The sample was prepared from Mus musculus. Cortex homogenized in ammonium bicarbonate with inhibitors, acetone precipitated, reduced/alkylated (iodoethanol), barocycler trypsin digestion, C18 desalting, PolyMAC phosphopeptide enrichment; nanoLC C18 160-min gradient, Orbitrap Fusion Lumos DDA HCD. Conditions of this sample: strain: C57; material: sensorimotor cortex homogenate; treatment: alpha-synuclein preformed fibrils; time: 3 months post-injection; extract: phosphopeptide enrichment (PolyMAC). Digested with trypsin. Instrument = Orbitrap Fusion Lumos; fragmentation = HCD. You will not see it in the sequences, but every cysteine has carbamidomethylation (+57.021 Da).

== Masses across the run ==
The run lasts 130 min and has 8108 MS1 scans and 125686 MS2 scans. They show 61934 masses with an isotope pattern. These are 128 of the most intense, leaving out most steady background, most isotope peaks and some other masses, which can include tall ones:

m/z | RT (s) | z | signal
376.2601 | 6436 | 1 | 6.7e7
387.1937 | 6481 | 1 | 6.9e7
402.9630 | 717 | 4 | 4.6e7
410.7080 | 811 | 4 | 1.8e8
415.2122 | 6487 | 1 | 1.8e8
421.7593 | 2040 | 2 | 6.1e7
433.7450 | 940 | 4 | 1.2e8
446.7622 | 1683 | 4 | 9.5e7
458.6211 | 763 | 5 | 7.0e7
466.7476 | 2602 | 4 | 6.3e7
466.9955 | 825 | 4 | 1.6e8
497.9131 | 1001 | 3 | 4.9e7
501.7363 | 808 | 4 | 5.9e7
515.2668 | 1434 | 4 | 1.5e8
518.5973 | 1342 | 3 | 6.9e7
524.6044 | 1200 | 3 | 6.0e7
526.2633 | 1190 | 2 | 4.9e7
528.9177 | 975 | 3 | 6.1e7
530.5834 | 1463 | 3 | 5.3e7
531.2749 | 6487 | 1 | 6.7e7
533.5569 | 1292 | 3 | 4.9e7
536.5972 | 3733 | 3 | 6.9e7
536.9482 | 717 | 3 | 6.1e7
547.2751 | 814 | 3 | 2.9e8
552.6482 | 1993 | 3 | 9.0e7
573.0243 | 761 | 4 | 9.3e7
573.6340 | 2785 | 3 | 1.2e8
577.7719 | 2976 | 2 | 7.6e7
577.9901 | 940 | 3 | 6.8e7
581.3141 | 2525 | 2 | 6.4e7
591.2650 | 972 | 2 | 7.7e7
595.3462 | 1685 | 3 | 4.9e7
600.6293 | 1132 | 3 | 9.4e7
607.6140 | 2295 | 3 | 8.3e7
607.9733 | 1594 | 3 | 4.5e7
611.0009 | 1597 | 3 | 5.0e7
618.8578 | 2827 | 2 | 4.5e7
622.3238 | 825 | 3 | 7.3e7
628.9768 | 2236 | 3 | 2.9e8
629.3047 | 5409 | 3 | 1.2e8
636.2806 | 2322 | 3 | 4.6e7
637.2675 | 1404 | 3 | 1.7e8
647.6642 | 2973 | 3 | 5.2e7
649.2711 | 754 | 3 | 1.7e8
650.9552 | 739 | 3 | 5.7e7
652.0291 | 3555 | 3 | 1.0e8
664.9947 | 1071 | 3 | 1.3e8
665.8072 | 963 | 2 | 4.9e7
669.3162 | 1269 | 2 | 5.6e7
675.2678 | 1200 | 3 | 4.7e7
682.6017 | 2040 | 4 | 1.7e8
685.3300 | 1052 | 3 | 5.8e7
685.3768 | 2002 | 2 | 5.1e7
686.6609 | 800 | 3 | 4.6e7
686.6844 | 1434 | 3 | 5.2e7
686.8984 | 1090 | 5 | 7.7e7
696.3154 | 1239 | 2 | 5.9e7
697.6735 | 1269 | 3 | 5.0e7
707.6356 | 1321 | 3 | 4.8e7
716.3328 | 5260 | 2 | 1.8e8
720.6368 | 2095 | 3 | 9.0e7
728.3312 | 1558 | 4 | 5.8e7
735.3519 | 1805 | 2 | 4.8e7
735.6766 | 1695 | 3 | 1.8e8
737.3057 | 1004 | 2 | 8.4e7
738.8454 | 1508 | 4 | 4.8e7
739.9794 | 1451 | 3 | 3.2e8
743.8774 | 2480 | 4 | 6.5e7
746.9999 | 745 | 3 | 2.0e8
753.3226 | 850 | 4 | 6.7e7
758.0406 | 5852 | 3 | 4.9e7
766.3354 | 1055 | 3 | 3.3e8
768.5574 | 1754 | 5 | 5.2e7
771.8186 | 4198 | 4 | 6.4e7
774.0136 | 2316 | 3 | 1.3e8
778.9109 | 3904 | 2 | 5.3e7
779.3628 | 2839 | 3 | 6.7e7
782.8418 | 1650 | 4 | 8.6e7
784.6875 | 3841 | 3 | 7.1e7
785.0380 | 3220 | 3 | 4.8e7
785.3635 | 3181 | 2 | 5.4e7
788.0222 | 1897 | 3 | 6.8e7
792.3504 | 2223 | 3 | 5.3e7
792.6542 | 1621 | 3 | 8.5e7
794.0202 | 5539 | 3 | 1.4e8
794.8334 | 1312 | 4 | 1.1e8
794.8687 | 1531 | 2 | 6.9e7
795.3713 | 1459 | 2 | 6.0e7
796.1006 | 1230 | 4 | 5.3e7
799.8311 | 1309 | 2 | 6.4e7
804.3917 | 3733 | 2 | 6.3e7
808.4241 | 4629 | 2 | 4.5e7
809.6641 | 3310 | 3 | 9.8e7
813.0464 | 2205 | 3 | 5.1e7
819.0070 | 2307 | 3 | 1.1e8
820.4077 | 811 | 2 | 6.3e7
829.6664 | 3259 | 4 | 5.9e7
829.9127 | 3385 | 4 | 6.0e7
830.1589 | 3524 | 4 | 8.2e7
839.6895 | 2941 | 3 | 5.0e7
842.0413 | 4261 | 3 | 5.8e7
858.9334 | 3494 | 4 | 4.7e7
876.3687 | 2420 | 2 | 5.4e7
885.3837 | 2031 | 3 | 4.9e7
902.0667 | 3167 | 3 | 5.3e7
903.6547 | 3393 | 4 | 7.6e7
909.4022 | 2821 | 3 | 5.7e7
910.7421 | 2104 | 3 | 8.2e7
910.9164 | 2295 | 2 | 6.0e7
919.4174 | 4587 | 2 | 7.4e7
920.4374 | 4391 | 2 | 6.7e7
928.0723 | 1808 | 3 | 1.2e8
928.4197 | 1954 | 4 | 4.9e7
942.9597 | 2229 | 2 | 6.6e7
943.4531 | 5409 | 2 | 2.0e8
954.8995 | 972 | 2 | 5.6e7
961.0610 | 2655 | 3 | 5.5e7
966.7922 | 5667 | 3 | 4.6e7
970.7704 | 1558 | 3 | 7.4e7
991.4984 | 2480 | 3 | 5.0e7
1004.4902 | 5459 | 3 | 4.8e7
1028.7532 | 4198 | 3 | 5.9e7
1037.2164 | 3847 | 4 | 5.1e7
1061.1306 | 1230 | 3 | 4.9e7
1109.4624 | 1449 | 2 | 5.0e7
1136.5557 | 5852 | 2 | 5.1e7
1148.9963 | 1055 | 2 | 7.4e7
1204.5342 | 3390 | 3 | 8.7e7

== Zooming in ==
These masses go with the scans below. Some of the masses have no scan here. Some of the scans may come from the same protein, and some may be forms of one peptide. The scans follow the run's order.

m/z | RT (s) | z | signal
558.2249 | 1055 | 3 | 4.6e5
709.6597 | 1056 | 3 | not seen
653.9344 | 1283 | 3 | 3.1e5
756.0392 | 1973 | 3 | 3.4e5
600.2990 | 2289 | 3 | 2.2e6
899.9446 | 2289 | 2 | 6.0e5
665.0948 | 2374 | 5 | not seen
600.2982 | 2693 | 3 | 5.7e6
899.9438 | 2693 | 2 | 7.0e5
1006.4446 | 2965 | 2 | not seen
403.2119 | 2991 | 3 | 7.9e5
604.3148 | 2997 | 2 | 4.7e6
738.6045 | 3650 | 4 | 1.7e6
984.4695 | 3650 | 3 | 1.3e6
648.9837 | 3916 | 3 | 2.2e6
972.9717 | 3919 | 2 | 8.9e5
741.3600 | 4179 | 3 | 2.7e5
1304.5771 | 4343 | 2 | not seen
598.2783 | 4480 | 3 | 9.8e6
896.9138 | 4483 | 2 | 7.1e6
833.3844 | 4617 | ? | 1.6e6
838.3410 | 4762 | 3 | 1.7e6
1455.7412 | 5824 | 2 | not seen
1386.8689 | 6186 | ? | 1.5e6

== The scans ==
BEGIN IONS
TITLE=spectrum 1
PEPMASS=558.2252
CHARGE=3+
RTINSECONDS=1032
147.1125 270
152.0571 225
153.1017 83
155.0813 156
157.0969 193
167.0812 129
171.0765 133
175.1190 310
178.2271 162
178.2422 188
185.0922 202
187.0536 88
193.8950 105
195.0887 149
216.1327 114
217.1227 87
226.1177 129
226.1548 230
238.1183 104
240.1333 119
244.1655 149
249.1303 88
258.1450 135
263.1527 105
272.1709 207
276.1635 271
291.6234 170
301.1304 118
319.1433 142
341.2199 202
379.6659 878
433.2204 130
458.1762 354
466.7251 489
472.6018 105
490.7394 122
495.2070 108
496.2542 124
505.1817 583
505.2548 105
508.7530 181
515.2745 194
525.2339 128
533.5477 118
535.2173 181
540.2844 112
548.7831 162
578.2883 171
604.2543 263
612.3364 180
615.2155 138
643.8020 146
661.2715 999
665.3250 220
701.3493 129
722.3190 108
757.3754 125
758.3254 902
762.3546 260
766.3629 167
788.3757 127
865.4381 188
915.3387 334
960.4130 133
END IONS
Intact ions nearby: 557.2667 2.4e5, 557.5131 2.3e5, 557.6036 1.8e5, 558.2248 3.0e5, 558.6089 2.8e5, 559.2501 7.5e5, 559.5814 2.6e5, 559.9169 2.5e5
Assigned peaks:
m/z 175.1190: y1 +R
m/z 505.1817: y3 +SY[+79.9663]
m/z 604.2543: y4 +V
m/z 661.2715: y5 +G
m/z 758.3254: y6 +P
m/z 379.6659: y6++
m/z 301.1304: b2 +YH
m/z 495.2070: b4 +GH
m/z 291.6234: b5++ +S
m/z 915.3387: b8 +MSD
m/z 458.1762: b8++
m/z 535.2173: b10++ +PG
Leading candidate: YHGHSMSDPGVSY[+79.9663]R
Certainty: almost certain

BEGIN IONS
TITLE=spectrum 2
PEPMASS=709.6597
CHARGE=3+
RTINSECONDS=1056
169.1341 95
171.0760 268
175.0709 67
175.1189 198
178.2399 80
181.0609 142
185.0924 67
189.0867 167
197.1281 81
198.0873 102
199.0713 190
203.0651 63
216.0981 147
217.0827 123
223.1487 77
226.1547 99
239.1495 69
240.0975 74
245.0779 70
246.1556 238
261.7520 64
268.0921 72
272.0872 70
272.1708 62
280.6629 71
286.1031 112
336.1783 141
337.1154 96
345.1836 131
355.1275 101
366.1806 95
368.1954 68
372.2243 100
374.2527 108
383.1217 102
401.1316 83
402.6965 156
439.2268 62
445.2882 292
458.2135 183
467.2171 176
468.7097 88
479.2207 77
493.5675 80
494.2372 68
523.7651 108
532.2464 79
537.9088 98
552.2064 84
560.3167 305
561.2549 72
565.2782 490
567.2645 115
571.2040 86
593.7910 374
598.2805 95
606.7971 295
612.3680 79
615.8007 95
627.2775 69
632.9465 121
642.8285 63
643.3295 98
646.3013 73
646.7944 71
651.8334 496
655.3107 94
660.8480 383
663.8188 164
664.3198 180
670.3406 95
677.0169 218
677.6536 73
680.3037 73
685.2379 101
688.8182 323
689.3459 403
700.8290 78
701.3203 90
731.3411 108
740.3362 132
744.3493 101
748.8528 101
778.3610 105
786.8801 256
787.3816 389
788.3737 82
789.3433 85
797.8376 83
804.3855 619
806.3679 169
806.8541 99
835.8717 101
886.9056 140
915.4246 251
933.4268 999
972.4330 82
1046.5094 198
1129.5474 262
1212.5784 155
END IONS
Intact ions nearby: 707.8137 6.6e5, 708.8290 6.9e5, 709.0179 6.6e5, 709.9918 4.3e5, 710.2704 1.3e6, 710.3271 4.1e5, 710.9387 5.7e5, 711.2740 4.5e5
Assigned peaks:
m/z 175.1189: y1 +R
m/z 560.3167: y4 +EQK
m/z 280.6629: y4++
m/z 345.1836: y5++ +E
m/z 933.4268: y7 +DE
m/z 467.2171: y7++
m/z 915.4246: y7-H2O
m/z 458.2135: y7-H2O++
m/z 240.0975: b3-H2O
m/z 355.1275: b4-H2O
Leading candidate: AADDKVAILT[+79.9663]DDEEEQKR with an M+1 precursor
Certainty: less likely
Alternatives: AADDKVAILT[+79.9663]DEDEEQKR with an M+1 precursor (less likely)
The order of two neighbouring residues is in doubt.

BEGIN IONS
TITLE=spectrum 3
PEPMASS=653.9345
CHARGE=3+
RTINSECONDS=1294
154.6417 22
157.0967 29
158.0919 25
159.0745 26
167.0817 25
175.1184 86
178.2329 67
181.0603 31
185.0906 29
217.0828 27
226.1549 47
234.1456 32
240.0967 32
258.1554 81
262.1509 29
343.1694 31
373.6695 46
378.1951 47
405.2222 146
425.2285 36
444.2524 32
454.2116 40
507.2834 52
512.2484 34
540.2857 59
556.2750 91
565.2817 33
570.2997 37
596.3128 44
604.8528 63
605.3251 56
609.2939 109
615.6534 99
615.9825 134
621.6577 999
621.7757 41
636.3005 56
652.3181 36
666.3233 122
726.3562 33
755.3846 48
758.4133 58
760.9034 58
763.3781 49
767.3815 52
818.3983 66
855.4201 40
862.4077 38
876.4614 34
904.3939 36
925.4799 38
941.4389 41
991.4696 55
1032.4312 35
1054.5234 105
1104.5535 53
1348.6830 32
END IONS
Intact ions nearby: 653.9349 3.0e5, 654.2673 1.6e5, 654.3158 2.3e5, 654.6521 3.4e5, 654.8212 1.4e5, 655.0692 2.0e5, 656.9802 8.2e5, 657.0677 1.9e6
Assigned peaks:
m/z 175.1184: y1 +R
m/z 262.1509: y2 +S
m/z 512.2484: y4 +SY
m/z 609.2939: y5 +P
m/z 666.3233: y6 +G
m/z 767.3815: y7 +T
m/z 941.4389: y9 +SS
m/z 158.0919: y1-NH3
m/z 425.2285: b4-H3PO4
Leading candidate: RAS[+79.9663]QSS[+79.9663]LESSTGPSYSR
Certainty: less likely
Alternatives: RAS[+79.9663]QS[+79.9663]SLESSTGPSYSR (less likely); RASQS[+79.9663]S[+79.9663]LESSTGPSYSR (less likely); RAS[+79.9663]QSSLES[+79.9663]STGPSYSR (less likely)
Too few site-determining ions to place the modification firmly.

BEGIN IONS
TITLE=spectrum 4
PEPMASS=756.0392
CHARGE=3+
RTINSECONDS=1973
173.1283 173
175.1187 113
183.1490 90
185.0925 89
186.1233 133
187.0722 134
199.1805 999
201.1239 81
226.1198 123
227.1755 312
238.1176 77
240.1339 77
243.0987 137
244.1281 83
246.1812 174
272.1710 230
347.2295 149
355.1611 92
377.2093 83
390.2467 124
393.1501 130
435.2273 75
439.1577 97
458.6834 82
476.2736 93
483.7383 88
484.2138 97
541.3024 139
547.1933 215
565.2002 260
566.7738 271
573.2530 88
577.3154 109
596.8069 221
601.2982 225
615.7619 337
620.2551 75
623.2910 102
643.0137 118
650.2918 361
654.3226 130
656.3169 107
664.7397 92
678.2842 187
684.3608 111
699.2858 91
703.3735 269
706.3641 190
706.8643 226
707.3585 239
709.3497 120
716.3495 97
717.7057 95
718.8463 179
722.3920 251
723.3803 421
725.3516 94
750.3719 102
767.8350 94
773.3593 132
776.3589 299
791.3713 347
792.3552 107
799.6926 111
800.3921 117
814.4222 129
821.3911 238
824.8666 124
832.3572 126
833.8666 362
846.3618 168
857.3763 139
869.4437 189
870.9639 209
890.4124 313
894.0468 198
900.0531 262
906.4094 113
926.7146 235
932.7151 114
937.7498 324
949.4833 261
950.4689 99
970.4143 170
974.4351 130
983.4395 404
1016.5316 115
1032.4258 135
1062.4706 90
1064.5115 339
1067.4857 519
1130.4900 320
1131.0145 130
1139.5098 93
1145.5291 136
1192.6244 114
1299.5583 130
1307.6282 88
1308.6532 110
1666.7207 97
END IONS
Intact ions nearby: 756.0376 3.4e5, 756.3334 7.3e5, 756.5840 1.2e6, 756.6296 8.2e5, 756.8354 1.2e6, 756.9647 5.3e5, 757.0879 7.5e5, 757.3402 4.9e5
Assigned peaks: no assignments
Leading candidate: no peptide assigned

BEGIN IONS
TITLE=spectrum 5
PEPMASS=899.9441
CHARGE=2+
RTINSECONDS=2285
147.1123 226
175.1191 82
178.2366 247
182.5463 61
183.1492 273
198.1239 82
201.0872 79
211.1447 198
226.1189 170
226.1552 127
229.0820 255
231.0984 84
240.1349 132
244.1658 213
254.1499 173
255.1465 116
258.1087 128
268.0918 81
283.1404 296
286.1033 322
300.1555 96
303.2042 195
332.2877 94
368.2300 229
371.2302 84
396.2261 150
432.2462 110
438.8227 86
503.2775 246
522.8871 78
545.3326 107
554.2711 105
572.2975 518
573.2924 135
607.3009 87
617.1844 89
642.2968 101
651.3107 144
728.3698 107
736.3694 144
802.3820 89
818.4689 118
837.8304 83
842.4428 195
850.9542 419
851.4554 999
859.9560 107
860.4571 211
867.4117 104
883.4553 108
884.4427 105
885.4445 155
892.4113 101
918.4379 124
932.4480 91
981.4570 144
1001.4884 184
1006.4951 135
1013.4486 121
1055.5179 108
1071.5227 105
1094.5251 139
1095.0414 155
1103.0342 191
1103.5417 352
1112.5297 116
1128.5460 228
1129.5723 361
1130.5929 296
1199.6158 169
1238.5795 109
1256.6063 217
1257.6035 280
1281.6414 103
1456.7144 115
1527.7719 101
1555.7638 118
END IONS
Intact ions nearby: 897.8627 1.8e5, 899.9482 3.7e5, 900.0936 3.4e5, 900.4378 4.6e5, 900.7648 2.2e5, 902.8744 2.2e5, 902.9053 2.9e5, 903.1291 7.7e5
Assigned peaks:
m/z 147.1123: y1 +K
m/z 303.2042: y3 +GV
m/z 432.2462: y4 +E
m/z 545.3326: y5 +L
m/z 818.4689: y8 +SSV
m/z 503.2775: b4
m/z 572.2975: b5-H3PO4
m/z 883.4553: b8-H3PO4
m/z 728.3698: b14-H3PO4++
m/z 850.9542: p-H3PO4++
Leading candidate: RMSKS[+79.9663]PVDSSVLEGVK
Certainty: almost certain

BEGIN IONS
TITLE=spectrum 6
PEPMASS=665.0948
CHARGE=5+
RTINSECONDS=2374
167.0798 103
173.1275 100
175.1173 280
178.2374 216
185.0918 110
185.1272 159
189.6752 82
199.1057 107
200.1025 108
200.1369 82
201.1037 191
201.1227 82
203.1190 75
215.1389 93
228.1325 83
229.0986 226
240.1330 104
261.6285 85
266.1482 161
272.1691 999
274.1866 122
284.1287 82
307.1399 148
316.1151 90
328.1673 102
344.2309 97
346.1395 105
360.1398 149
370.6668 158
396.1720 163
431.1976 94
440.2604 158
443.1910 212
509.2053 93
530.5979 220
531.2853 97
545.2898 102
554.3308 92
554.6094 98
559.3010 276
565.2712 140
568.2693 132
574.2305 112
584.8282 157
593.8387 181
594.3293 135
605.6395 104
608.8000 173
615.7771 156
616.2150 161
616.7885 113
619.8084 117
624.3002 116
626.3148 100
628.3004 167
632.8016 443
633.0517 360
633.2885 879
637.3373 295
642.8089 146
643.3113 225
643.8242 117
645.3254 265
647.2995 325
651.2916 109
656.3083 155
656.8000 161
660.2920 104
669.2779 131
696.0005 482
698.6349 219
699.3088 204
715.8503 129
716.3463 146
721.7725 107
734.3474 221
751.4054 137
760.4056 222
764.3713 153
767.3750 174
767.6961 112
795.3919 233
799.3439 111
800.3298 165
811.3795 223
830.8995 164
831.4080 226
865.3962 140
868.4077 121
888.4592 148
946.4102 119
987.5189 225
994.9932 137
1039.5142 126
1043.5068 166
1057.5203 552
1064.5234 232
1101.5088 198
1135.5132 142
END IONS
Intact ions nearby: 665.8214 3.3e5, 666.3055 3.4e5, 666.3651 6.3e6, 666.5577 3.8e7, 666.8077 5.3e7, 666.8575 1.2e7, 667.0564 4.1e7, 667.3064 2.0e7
Assigned peaks:
m/z 175.1173: y1 +R
m/z 274.1866: y2 +V
m/z 531.2853: y4 +QE
m/z 266.1482: y4++
m/z 645.3254: y5 +N
m/z 831.4080: y7 +DA
m/z 946.4102: y8 +D
m/z 396.1720: b7++
m/z 554.6094: b15+++
m/z 628.3004: y5-NH3
m/z 284.1287: a3
Leading candidate: HSSDINHLVTQGRESPEGSY[+79.9663]TDDANQEVR
Certainty: more likely than not
Alternatives: HS[+79.9663]SDINHLVTQGRESPEGSYTDDANQEVR (less likely)
Too few site-determining ions to place the modification firmly.

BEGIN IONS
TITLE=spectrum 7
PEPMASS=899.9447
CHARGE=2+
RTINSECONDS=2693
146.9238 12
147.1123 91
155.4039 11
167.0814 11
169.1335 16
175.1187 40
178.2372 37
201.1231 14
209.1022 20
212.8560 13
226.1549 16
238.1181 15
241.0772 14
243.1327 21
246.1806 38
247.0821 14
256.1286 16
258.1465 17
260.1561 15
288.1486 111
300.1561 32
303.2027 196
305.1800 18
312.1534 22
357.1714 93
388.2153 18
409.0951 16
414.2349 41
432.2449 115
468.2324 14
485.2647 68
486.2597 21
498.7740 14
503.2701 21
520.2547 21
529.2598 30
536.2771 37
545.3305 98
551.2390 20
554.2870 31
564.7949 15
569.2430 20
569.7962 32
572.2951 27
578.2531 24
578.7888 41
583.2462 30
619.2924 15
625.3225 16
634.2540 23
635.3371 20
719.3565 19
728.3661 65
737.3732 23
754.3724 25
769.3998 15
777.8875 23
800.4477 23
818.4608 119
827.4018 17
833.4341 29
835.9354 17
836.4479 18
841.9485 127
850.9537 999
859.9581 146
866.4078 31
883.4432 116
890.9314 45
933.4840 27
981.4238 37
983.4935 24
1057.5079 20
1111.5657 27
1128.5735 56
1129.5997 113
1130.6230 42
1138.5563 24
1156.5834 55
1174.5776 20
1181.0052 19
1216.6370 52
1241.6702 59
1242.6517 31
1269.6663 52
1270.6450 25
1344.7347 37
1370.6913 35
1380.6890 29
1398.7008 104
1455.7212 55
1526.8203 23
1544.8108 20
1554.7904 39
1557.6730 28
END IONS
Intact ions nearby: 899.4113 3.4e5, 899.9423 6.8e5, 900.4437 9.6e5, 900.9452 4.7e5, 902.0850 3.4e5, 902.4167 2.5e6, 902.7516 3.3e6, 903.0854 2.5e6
The same precursor as scan 5, but 7 min later. A modification may sit on another residue here, which would move the fragments between the two sites. Recurring here: that scan's y1, y3, y4, y5 and y8.
Assigned peaks:
m/z 147.1123: y1 +K
m/z 246.1806: y2 +V
m/z 303.2027: y3 +G
m/z 432.2449: y4 +E
m/z 545.3305: y5 +L
m/z 818.4608: y8 +SSV
m/z 933.4840: y9 +D
m/z 1129.5997: y11 +PV
m/z 1216.6370: y12 +S
m/z 1344.7347: y13 +K
m/z 288.1486: b2 +RM
m/z 583.2462: b4 +S[+79.9663]K
m/z 866.4078: b7 +SPV
m/z 981.4238: b8 +D
m/z 578.2531: b10++ +SS
m/z 414.2349: y4-H2O
m/z 800.4477: y8-H2O
m/z 1544.8108: y15-H3PO4
m/z 357.1714: b3-H3PO4
m/z 485.2647: b4-H3PO4
m/z 572.2951: b5-H3PO4
m/z 883.4432: b8-H3PO4
m/z 1057.5079: b10-H3PO4
m/z 529.2598: b10-H3PO4++
m/z 569.2430: b10-H2O++
m/z 1156.5834: b11-H3PO4
m/z 578.7888: b11-H3PO4++
m/z 1269.6663: b12-H3PO4
m/z 635.3371: b12-H3PO4++
m/z 1398.7008: b13-H3PO4
m/z 1455.7212: b14-H3PO4
m/z 728.3661: b14-H3PO4++
m/z 1554.7904: b15-H3PO4
m/z 777.8875: b15-H3PO4++
m/z 260.1561: a2
m/z 850.9537: p-H3PO4++
m/z 890.9314: p-H2O++
m/z 243.1327: int(LE)
m/z 300.1561: int(LEG)
m/z 312.1534: int(PVD)
Leading candidate: RMS[+79.9663]KSPVDSSVLEGVK
Certainty: almost certain

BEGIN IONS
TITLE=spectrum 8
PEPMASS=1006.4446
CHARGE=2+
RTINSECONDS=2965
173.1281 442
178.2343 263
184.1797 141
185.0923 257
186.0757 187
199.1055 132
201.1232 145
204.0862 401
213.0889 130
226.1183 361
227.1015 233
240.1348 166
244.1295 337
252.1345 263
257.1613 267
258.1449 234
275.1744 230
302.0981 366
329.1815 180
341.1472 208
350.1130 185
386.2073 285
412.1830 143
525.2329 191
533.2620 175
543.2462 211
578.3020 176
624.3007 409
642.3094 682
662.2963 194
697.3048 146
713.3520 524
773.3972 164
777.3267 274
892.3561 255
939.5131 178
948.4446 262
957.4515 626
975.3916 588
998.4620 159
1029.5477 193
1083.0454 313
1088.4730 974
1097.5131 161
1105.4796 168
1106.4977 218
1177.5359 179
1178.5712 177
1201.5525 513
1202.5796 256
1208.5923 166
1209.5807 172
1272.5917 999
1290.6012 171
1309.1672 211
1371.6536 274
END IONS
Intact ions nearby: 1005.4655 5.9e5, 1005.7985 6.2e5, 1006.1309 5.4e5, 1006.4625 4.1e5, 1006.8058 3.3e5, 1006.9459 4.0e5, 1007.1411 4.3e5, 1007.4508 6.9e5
Assigned peaks:
m/z 275.1744: y2 +QK
m/z 533.2620: y4 +EE
m/z 662.2963: y5 +E
m/z 777.3267: y6 +D
m/z 892.3561: y7 +D
m/z 185.0923: b2 +[+42.0106]-AA
m/z 543.2462: b5 +DDK
m/z 642.3094: b6 +V
m/z 713.3520: b7 +A
m/z 939.5131: b9 +IL
m/z 257.1613: y2-H2O
m/z 258.1449: y2-NH3
m/z 386.2073: y3-H2O
m/z 975.3916: y8-H3PO4
m/z 1088.4730: y9-H3PO4
m/z 1201.5525: y10-H3PO4
m/z 1272.5917: y11-H3PO4
m/z 1371.6536: y12-H3PO4
m/z 525.2329: b5-H2O
m/z 624.3007: b6-H2O
m/z 957.4515: p-H3PO4++
m/z 244.1295: int(DK)
m/z 302.0981: int(ADD)
Leading candidate: [+42.0106]-AADDKVAILT[+79.9663]DDEEEQK
Certainty: almost certain

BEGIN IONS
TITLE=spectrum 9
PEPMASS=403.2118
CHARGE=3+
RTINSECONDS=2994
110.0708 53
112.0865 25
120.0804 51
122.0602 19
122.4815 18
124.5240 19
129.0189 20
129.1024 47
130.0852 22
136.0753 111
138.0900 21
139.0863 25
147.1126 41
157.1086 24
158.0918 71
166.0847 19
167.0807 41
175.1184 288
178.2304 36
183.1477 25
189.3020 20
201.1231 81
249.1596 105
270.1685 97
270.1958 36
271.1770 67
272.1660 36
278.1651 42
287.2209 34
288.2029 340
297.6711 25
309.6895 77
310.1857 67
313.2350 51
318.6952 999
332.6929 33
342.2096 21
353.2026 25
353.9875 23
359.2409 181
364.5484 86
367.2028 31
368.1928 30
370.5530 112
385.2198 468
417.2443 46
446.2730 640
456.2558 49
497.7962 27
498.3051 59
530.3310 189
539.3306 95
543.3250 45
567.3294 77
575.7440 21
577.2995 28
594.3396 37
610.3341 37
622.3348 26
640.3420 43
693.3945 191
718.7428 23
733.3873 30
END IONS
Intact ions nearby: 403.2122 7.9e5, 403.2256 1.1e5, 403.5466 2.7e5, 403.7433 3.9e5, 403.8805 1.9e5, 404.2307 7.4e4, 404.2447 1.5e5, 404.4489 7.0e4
Assigned peaks:
m/z 175.1184: y1 +R
m/z 288.2029: y2 +L
m/z 359.2409: y3 +A
m/z 446.2730: y4 +S
m/z 543.3250: y5 +P
m/z 272.1660: y5++
m/z 270.1958: b2 +RI
m/z 385.2198: b3 +D
m/z 498.3051: b4 +I
m/z 157.1086: y1-H2O
m/z 158.0918: y1-NH3
m/z 271.1770: y2-NH3
m/z 342.2096: y3-NH3
m/z 368.1928: b3-NH3
m/z 567.3294: b5-H3PO4
m/z 332.6929: b6-H3PO4++
m/z 370.5530: p-H3PO4+++
m/z 112.0865: immonium R-NH3
Leading candidate: RIDIS[+79.9663]PSALR
Certainty: almost certain

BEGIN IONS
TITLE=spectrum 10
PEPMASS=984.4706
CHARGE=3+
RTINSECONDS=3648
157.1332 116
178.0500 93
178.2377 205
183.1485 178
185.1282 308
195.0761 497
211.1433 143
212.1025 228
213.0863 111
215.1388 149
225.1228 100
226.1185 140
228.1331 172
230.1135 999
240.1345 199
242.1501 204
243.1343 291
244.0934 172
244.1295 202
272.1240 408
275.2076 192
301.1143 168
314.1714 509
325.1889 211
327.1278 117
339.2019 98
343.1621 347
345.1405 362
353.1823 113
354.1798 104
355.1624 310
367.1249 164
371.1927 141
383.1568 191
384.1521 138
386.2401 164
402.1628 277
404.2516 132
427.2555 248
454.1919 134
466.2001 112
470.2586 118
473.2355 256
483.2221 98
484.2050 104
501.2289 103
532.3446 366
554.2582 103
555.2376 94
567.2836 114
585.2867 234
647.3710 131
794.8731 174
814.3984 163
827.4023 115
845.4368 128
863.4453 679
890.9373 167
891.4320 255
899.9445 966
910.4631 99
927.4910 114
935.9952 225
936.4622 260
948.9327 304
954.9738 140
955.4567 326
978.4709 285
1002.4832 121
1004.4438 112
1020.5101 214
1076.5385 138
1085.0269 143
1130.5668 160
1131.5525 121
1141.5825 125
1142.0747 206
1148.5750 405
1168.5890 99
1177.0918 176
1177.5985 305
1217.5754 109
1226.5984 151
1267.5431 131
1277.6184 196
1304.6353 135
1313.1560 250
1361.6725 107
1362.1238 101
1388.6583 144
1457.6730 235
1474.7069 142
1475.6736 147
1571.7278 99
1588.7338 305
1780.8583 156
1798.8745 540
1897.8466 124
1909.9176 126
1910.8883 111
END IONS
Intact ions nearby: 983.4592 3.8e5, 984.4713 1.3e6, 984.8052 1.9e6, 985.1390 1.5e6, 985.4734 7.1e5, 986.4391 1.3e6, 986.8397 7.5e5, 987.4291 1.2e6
Assigned peaks:
m/z 275.2076: y2 +KK
m/z 404.2516: y3 +E
m/z 532.3446: y4 +K
m/z 647.3710: y5 +D
m/z 863.4453: y7 +SE
m/z 978.4709: y8 +D
m/z 1148.5750: y10 +GL
m/z 1277.6184: y11 +E
m/z 948.9327: y16++
m/z 230.1135: b2 +TQ
m/z 345.1405: b3 +D
m/z 402.1628: b4 +G
m/z 501.2289: b5 +V
m/z 814.3984: b8 +ALE
m/z 927.4910: b9 +I
m/z 386.2401: y3-H2O
m/z 845.4368: y7-H2O
m/z 1130.5668: y10-H2O
m/z 1131.5525: y10-NH3
m/z 1388.6583: y12-NH3
m/z 1474.7069: y13-H3PO4
m/z 1588.7338: y14-H3PO4
m/z 794.8731: y14-H3PO4++
m/z 1798.8745: y16-H3PO4
m/z 899.9445: y16-H3PO4++
m/z 1004.4438: y17-NH3++
m/z 1020.5101: y18-H3PO4++
m/z 1085.0269: y19-H3PO4++
m/z 1141.5825: y20-H3PO4++
m/z 1177.0918: y21-H3PO4++
m/z 1217.5754: y21-NH3++
m/z 212.1025: b2-H2O
m/z 213.0863: b2-NH3
m/z 327.1278: b3-H2O
m/z 384.1521: b4-H2O
m/z 483.2221: b5-H2O
m/z 484.2050: b5-NH3
m/z 554.2582: b6-H2O
m/z 555.2376: b6-NH3
m/z 910.4631: b9-NH3
m/z 473.2355: a5
m/z 157.1332: int(AL-CO)
m/z 183.1485: int(PL-CO)
m/z 185.1282: int(AL)
m/z 211.1433: int(PL)
m/z 215.1388: int(LE-CO)
m/z 225.1228: int(LE-H2O)
m/z 226.1185: int(QP)
m/z 228.1331: int(LN)
m/z 242.1501: int(IQ)
m/z 243.1343: int(LE)
m/z 244.0934: int(QD)
m/z 244.1295: int(DK)
m/z 272.1240: int(DGV)
m/z 301.1143: int(QDG)
m/z 314.1714: int(ALE)
m/z 325.1889: int(PLN)
m/z 339.2019: int(IQP)
m/z 343.1621: int(DGVA)
m/z 353.1823: int(EIQ-H2O)
m/z 371.1927: int(EIQ)
m/z 427.2555: int(ALEI)
m/z 1142.0747: y20-H3PO4++ isotope
m/z 1177.5985: y21-H3PO4++ isotope
Leading candidate: TQDGVALEIQPLNS[+79.9663]QEGLDSEDKEKK
Certainty: almost certain

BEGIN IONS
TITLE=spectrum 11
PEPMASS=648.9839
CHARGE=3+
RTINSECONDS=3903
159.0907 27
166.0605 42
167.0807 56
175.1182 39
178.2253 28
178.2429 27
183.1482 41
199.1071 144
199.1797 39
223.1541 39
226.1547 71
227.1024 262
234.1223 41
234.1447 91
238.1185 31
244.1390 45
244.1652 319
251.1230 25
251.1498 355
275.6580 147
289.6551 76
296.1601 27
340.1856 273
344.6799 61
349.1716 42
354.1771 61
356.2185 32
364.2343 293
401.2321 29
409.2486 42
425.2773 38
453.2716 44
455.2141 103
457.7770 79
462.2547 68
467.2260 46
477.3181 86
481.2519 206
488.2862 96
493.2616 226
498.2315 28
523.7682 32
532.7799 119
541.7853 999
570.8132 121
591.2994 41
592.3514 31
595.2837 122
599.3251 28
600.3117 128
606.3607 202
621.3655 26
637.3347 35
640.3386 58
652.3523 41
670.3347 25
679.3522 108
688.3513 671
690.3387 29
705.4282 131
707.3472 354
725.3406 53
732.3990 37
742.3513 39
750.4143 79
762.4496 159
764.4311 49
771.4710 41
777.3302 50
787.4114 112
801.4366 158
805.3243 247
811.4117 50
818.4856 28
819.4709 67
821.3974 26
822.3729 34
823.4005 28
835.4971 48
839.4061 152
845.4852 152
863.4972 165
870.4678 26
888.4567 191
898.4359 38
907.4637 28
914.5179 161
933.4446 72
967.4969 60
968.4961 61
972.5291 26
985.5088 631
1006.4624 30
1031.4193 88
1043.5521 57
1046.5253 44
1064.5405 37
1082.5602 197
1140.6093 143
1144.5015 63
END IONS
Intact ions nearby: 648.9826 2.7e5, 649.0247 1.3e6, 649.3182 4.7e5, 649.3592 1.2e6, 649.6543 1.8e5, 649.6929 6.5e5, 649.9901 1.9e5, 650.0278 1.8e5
Assigned peaks:
m/z 234.1447: y2 +SK
m/z 349.1716: y3 +D
m/z 462.2547: y4 +L
m/z 591.2994: y5 +E
m/z 688.3513: y6 +P
m/z 344.6799: y6++
m/z 801.4366: y7 +L
m/z 914.5179: y8 +L
m/z 1043.5521: y9 +E
m/z 1140.6093: y10 +P
m/z 570.8132: y10++
m/z 244.1390: b2 +SR
m/z 805.3243: b7
m/z 1031.4193: b9 +PE
m/z 1144.5015: b10 +L
m/z 742.3513: b13++ +LPE
m/z 670.3347: y6-H2O
m/z 481.2519: b5-H3PO4
m/z 289.6551: b6-H3PO4++
m/z 707.3472: b7-H3PO4
m/z 354.1771: b7-H3PO4++
m/z 933.4446: b9-H3PO4
m/z 467.2260: b9-H3PO4++
m/z 1046.5253: b10-H3PO4
m/z 523.7682: b10-H3PO4++
m/z 777.3302: a7
m/z 340.1856: int(PEL)
m/z 356.2185: int(ELL)
m/z 453.2716: int(PELL)
m/z 455.2141: int(PELD)
Leading candidate: SRPAS[+79.9663]PEPELLPELDSK
Certainty: highly likely

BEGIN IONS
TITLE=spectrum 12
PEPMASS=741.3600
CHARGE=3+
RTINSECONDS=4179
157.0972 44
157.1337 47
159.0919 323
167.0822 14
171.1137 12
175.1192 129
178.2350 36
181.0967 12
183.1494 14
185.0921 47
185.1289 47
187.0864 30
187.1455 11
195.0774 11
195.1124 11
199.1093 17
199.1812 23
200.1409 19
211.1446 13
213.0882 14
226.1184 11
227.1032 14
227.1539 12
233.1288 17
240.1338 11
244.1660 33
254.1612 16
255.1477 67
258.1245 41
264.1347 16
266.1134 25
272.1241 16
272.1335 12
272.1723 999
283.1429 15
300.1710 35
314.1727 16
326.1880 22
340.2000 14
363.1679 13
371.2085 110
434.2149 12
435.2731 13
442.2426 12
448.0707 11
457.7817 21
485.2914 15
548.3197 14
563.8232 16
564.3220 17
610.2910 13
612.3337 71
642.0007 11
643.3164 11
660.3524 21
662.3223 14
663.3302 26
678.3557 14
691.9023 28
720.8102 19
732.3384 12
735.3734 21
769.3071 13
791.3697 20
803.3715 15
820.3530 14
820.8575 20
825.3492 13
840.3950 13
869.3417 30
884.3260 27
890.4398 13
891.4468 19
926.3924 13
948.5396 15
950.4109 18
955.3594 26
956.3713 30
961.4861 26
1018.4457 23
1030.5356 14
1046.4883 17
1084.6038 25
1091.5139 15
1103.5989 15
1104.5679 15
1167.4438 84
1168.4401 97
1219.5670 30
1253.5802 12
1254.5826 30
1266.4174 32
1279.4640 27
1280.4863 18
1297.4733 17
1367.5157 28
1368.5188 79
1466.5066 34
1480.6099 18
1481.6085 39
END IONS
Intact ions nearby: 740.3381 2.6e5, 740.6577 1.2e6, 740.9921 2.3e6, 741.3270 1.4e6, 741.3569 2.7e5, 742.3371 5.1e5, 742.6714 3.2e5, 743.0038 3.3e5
Assigned peaks:
m/z 244.1660: y2 +PK
m/z 612.3337: y6
m/z 1219.5670: y11
m/z 610.2910: y11++
m/z 185.0921: b2 +SP
m/z 272.1241: b3 +S
m/z 314.1727: y3-NH3
m/z 167.0822: b2-H2O
m/z 663.3302: b12-NH3++
m/z 157.0972: a2
m/z 159.0919: immonium W
Leading candidate: SPSPTFSWLPNKTS[+79.9663]PPSSPK
Certainty: more likely than not
Alternatives: SPSPTFSWLPNKT[+79.9663]SPPSSPK (less likely)
Too few site-determining ions to place the modification firmly.

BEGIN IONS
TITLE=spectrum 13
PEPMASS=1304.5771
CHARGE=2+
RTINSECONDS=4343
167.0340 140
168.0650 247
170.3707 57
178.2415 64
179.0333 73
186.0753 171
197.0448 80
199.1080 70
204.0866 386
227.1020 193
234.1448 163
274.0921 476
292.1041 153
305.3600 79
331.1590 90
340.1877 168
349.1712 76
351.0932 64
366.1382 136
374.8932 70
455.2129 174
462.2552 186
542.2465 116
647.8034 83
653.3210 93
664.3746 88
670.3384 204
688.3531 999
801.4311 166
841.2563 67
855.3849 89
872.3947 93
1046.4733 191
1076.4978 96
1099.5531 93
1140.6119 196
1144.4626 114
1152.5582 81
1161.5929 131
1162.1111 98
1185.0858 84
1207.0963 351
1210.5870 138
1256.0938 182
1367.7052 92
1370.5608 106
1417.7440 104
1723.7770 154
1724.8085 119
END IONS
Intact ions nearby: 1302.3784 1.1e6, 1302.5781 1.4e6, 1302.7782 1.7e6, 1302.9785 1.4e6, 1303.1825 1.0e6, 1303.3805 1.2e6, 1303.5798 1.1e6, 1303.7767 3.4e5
Assigned peaks:
m/z 234.1448: y2 +SK
m/z 349.1712: y3 +D
m/z 462.2552: y4 +L
m/z 688.3531: y6 +PE
m/z 801.4311: y7 +L
m/z 1140.6119: y10 +PEL
m/z 331.1590: y3-H2O
m/z 670.3384: y6-H2O
m/z 1144.4626: b10-H3PO4
m/z 1370.5608: b12-H3PO4
m/z 340.1877: int(PEL)
m/z 455.2129: int(PELD)
m/z 542.2465: int(PELDS)
Leading candidate: T[+79.9663]PQPCSRPAS[+79.9663]PEPELLPELDSK
Certainty: about even
Alternatives: TPQPCS[+79.9663]RPAS[+79.9663]PEPELLPELDSK (about even); T[+79.9663]PQPCS[+79.9663]RPASPEPELLPELDSK (less likely)
Too few site-determining ions to place the modification firmly.

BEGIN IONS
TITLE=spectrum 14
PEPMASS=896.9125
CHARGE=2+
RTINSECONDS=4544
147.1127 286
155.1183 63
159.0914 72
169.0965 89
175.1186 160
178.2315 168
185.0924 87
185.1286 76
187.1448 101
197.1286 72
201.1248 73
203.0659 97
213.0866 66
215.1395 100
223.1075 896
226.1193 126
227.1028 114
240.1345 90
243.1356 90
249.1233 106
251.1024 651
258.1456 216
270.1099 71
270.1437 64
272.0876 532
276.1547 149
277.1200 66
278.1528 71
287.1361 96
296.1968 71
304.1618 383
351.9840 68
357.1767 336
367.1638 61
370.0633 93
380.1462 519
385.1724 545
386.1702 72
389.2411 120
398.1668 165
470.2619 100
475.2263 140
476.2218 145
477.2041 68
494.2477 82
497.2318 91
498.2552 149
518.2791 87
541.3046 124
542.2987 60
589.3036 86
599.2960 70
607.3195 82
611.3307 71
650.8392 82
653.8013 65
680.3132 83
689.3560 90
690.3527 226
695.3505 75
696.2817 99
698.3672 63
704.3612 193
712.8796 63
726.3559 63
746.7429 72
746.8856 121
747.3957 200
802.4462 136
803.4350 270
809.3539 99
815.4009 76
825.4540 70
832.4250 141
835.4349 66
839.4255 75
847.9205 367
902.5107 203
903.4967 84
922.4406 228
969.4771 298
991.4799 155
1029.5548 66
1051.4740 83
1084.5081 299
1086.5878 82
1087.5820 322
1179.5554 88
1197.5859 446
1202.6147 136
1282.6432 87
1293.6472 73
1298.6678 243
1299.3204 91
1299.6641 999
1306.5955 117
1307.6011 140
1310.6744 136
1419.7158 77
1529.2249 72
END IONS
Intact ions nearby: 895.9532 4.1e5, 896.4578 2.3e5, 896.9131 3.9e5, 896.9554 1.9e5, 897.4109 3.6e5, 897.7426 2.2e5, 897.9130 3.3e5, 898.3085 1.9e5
Assigned peaks:
m/z 147.1127: y1 +K
m/z 276.1547: y2 +E
m/z 389.2411: y3 +L
m/z 518.2791: y4 +E
m/z 704.3612: y5 +W
m/z 832.4250: y6 +Q
m/z 969.4771: y7 +H
m/z 1084.5081: y8 +D
m/z 1197.5859: y9 +L
m/z 599.2960: y9++
m/z 1310.6744: y10 +I
m/z 203.0659: b2 +SD
m/z 370.0633: b3 +S[+79.9663]
m/z 258.1456: y2-H2O
m/z 815.4009: y6-NH3
m/z 1293.6472: y10-NH3
m/z 746.8856: y12-H3PO4++
m/z 272.0876: b3-H3PO4
m/z 385.1724: b4-H3PO4
m/z 498.2552: b5-H3PO4
m/z 611.3307: b6-H3PO4
m/z 726.3559: b7-H3PO4
m/z 991.4799: b9-H3PO4
m/z 1306.5955: b11-H3PO4
m/z 653.8013: b11-H3PO4++
m/z 847.9205: p-H3PO4++
m/z 159.0914: immonium W
m/z 1307.6011: b11-H3PO4 isotope
Leading candidate: SDS[+79.9663]LILDHQWELEK
Certainty: highly likely

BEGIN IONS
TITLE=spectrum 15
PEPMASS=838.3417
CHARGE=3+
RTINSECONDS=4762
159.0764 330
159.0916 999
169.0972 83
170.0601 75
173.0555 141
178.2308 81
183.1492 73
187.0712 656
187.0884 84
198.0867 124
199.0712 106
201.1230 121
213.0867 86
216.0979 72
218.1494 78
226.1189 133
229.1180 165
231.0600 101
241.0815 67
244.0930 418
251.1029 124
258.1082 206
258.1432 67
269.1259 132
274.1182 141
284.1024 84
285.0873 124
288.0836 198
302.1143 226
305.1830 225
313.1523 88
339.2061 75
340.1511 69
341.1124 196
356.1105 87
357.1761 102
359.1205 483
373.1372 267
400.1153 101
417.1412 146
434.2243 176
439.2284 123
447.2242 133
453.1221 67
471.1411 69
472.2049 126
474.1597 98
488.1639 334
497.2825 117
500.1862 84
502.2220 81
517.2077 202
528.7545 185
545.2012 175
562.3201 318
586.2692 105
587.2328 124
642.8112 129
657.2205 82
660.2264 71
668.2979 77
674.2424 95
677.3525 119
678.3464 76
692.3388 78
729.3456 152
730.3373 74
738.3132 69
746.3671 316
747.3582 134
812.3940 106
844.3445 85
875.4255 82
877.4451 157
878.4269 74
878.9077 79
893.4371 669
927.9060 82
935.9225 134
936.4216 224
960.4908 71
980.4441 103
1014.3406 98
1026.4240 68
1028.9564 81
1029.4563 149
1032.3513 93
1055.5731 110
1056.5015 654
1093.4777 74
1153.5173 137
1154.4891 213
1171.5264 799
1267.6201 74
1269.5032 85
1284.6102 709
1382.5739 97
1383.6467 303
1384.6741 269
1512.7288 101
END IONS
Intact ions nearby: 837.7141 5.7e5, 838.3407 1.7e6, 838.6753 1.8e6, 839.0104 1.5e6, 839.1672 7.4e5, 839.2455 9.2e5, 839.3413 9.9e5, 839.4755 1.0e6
Assigned peaks:
m/z 218.1494: y2 +AK
m/z 305.1830: y3 +S
m/z 434.2243: y4 +E
m/z 562.3201: y5 +K
m/z 677.3525: y6 +D
m/z 844.3445: y7 +S[+79.9663]
m/z 1154.4891: y9 +YF
m/z 1269.5032: y10 +D
m/z 1382.5739: y11 +L
m/z 187.0712: b2 +AD
m/z 244.0930: b3 +G
m/z 359.1205: b4 +D
m/z 545.2012: b5 +W
m/z 660.2264: b6 +D
m/z 1032.3513: b9 +DQE
m/z 201.1230: y2-NH3
m/z 746.3671: y7-H3PO4
m/z 893.4371: y8-H3PO4
m/z 447.2242: y8-H3PO4++
m/z 1056.5015: y9-H3PO4
m/z 528.7545: y9-H3PO4++
m/z 1171.5264: y10-H3PO4
m/z 586.2692: y10-H3PO4++
m/z 1284.6102: y11-H3PO4
m/z 642.8112: y11-H3PO4++
m/z 692.3388: y12-H3PO4++
m/z 1512.7288: y13-H3PO4
m/z 935.9225: y16-H3PO4++
m/z 1028.9564: y17-H3PO4++
m/z 341.1124: b4-H2O
m/z 1014.3406: b9-H2O
m/z 159.0764: a2
m/z 216.0979: a3
m/z 517.2077: a5
m/z 173.0555: int(DG)
m/z 229.1180: int(EV)
m/z 231.0600: int(DD)
m/z 258.1082: int(QE)
m/z 258.1432: int(KE)
m/z 274.1182: int(DW-CO)
m/z 288.0836: int(DGD)
m/z 302.1143: int(DW)
m/z 357.1761: int(QEV)
m/z 373.1372: int(DQE)
m/z 417.1412: int(DWD)
m/z 472.2049: int(DQEV)
m/z 474.1597: int(DGDW)
m/z 488.1639: int(DDQE)
m/z 159.0916: immonium W
m/z 936.4216: y16-H3PO4++ isotope
m/z 1029.4563: y17-H3PO4++ isotope
Leading candidate: ADGDWDDQEVLDYFS[+79.9663]DKESAK
Certainty: almost certain

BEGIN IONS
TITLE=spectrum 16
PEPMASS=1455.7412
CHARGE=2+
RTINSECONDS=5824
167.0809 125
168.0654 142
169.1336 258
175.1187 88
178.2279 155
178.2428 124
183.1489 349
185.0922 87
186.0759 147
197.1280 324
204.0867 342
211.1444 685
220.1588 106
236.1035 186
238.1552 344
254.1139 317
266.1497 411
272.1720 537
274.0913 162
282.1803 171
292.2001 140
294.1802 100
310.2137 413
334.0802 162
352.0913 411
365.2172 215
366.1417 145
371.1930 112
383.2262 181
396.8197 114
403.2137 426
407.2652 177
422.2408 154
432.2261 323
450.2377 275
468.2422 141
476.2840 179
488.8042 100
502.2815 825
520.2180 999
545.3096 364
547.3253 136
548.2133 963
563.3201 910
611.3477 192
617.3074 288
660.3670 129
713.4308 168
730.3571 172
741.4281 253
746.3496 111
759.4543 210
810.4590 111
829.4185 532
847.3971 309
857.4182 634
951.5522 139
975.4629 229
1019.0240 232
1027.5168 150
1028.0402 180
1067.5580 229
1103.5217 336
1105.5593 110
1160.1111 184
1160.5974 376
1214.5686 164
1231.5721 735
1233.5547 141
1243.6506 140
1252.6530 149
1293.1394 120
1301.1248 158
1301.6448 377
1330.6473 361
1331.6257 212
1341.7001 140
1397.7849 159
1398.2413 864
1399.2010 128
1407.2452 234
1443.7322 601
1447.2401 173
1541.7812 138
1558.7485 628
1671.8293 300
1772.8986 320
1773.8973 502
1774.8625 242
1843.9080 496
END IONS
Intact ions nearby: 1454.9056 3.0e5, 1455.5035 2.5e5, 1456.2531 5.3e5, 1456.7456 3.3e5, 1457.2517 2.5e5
Assigned peaks:
m/z 175.1187: y1 +R
m/z 272.1720: y2 +P
m/z 403.2137: y3 +M
m/z 502.2815: y4 +V
m/z 617.3074: y5 +D
m/z 746.3496: y6 +E
m/z 847.3971: y7 +T
m/z 975.4629: y8 +Q
m/z 1103.5217: y9 +Q
m/z 1231.5721: y10 +Q
m/z 1330.6473: y11 +V
m/z 1443.7322: y12 +L
m/z 1558.7485: y13 +D
m/z 1671.8293: y14 +I
m/z 1772.8986: y15 +T
m/z 1843.9080: y16 +A
m/z 1027.5168: y18++ +PI
m/z 1301.1248: y23++
m/z 1399.2010: y25++ +PV
m/z 211.1444: b2 +IP
m/z 310.2137: b3 +V
m/z 407.2652: b4 +P
m/z 857.4182: b8
m/z 1067.5580: b10 +PI
m/z 1214.5686: y10-NH3
m/z 1019.0240: y18-NH3++
m/z 1160.1111: y21-H3PO4++
m/z 292.2001: b3-H2O
m/z 476.2840: b5-H2O
m/z 563.3201: b6-H3PO4
m/z 660.3670: b7-H3PO4
m/z 759.4543: b8-H3PO4
m/z 183.1489: a2
m/z 829.4185: a8
m/z 1447.2401: p-NH3++
m/z 167.0809: int(PS-H2O)
m/z 169.1336: int(PV-CO)
m/z 185.0922: int(PS)
m/z 197.1280: int(PV)
m/z 282.1803: int(PIA)
m/z 294.1802: int(PVP)
m/z 334.0802: int(PSS[+79.9663]-H2O)
m/z 352.0913: int(PSS[+79.9663])
m/z 383.2262: int(PIAT)
m/z 548.2133: int(PVPSS[+79.9663])
m/z 1773.8973: y15 isotope
Leading candidate: IPVPSS[+79.9663]PVPIATIDLVQQQTEDVMPR
Certainty: highly likely
Alternatives: IPVPS[+79.9663]SPVPIATIDLVQQQTEDVMPR (less likely)
Too few site-determining ions to place the modification firmly.

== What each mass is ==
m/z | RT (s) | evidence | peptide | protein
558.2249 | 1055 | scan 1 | YHGHSMSDPGVSY[+79.9663]R | Pdha1
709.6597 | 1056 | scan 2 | AADDKVAILT[+79.9663]DDEEEQKR with an M+1 precursor (only a guess) | Mfsd6, if the peptide is right
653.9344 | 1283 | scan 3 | RAS[+79.9663]QSS[+79.9663]LESSTGPSYSR (only a guess) | Rims2, if the peptide is right
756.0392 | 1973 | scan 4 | unlabelled | -
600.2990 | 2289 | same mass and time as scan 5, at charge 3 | RMSKS[+79.9663]PVDSSVLEGVK | Pex5l
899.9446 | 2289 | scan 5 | RMSKS[+79.9663]PVDSSVLEGVK | Pex5l
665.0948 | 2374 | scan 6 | HSSDINHLVTQGRESPEGSY[+79.9663]TDDANQEVR (uncertain) | Fnbp1l, if the peptide is right
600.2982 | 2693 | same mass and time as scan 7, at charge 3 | RMS[+79.9663]KSPVDSSVLEGVK | Pex5l
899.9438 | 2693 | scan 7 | RMS[+79.9663]KSPVDSSVLEGVK | Pex5l
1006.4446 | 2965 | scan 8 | [+42.0106]-AADDKVAILT[+79.9663]DDEEEQK | Mfsd6
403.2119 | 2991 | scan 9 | RIDIS[+79.9663]PSALR | Bclaf1
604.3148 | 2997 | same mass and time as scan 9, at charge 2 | RIDIS[+79.9663]PSALR | Bclaf1
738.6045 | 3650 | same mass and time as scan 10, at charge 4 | TQDGVALEIQPLNS[+79.9663]QEGLDSEDKEKK | Atp2b4
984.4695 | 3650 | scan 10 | TQDGVALEIQPLNS[+79.9663]QEGLDSEDKEKK | Atp2b4
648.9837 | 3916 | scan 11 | SRPAS[+79.9663]PEPELLPELDSK | Kif1a
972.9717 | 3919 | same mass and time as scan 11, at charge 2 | SRPAS[+79.9663]PEPELLPELDSK | Kif1a
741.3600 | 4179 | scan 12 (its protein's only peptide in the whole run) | SPSPTFSWLPNKTS[+79.9663]PPSSPK (site uncertain) | Pcyt1b (rests on one peptide)
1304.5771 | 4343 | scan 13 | T[+79.9663]PQPCSRPAS[+79.9663]PEPELLPELDSK (site uncertain) | Kif1a
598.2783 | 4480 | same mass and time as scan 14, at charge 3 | SDS[+79.9663]LILDHQWELEK | Kif1a
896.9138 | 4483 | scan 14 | SDS[+79.9663]LILDHQWELEK | Kif1a
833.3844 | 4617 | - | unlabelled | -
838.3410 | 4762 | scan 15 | ADGDWDDQEVLDYFS[+79.9663]DKESAK | Bclaf1
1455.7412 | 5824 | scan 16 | IPVPSS[+79.9663]PVPIATIDLVQQQTEDVMPR (site uncertain) | Mfsd6
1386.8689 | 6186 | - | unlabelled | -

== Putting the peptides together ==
- Scans 8 and 16: 2 peptides of Major facilitator superfamily domain-containing protein 6 (Mfsd6, Q8CBH5). These scans cover residues 2-18 and 642-667 of its 775 residues. Scan 2 may belong here too.
- Scans 9 and 15: 2 peptides of Bcl-2-associated transcription factor 1 (Bclaf1, Q8K019). These scans cover residues 369-389 and 652-661 of its 919 residues.
- Scans 11, 13 and 14: 3 peptides of Kinesin-like protein KIF1A (Kif1a, P33173). These scans cover residues 1373-1386 and 1528-1549 of its 1695 residues.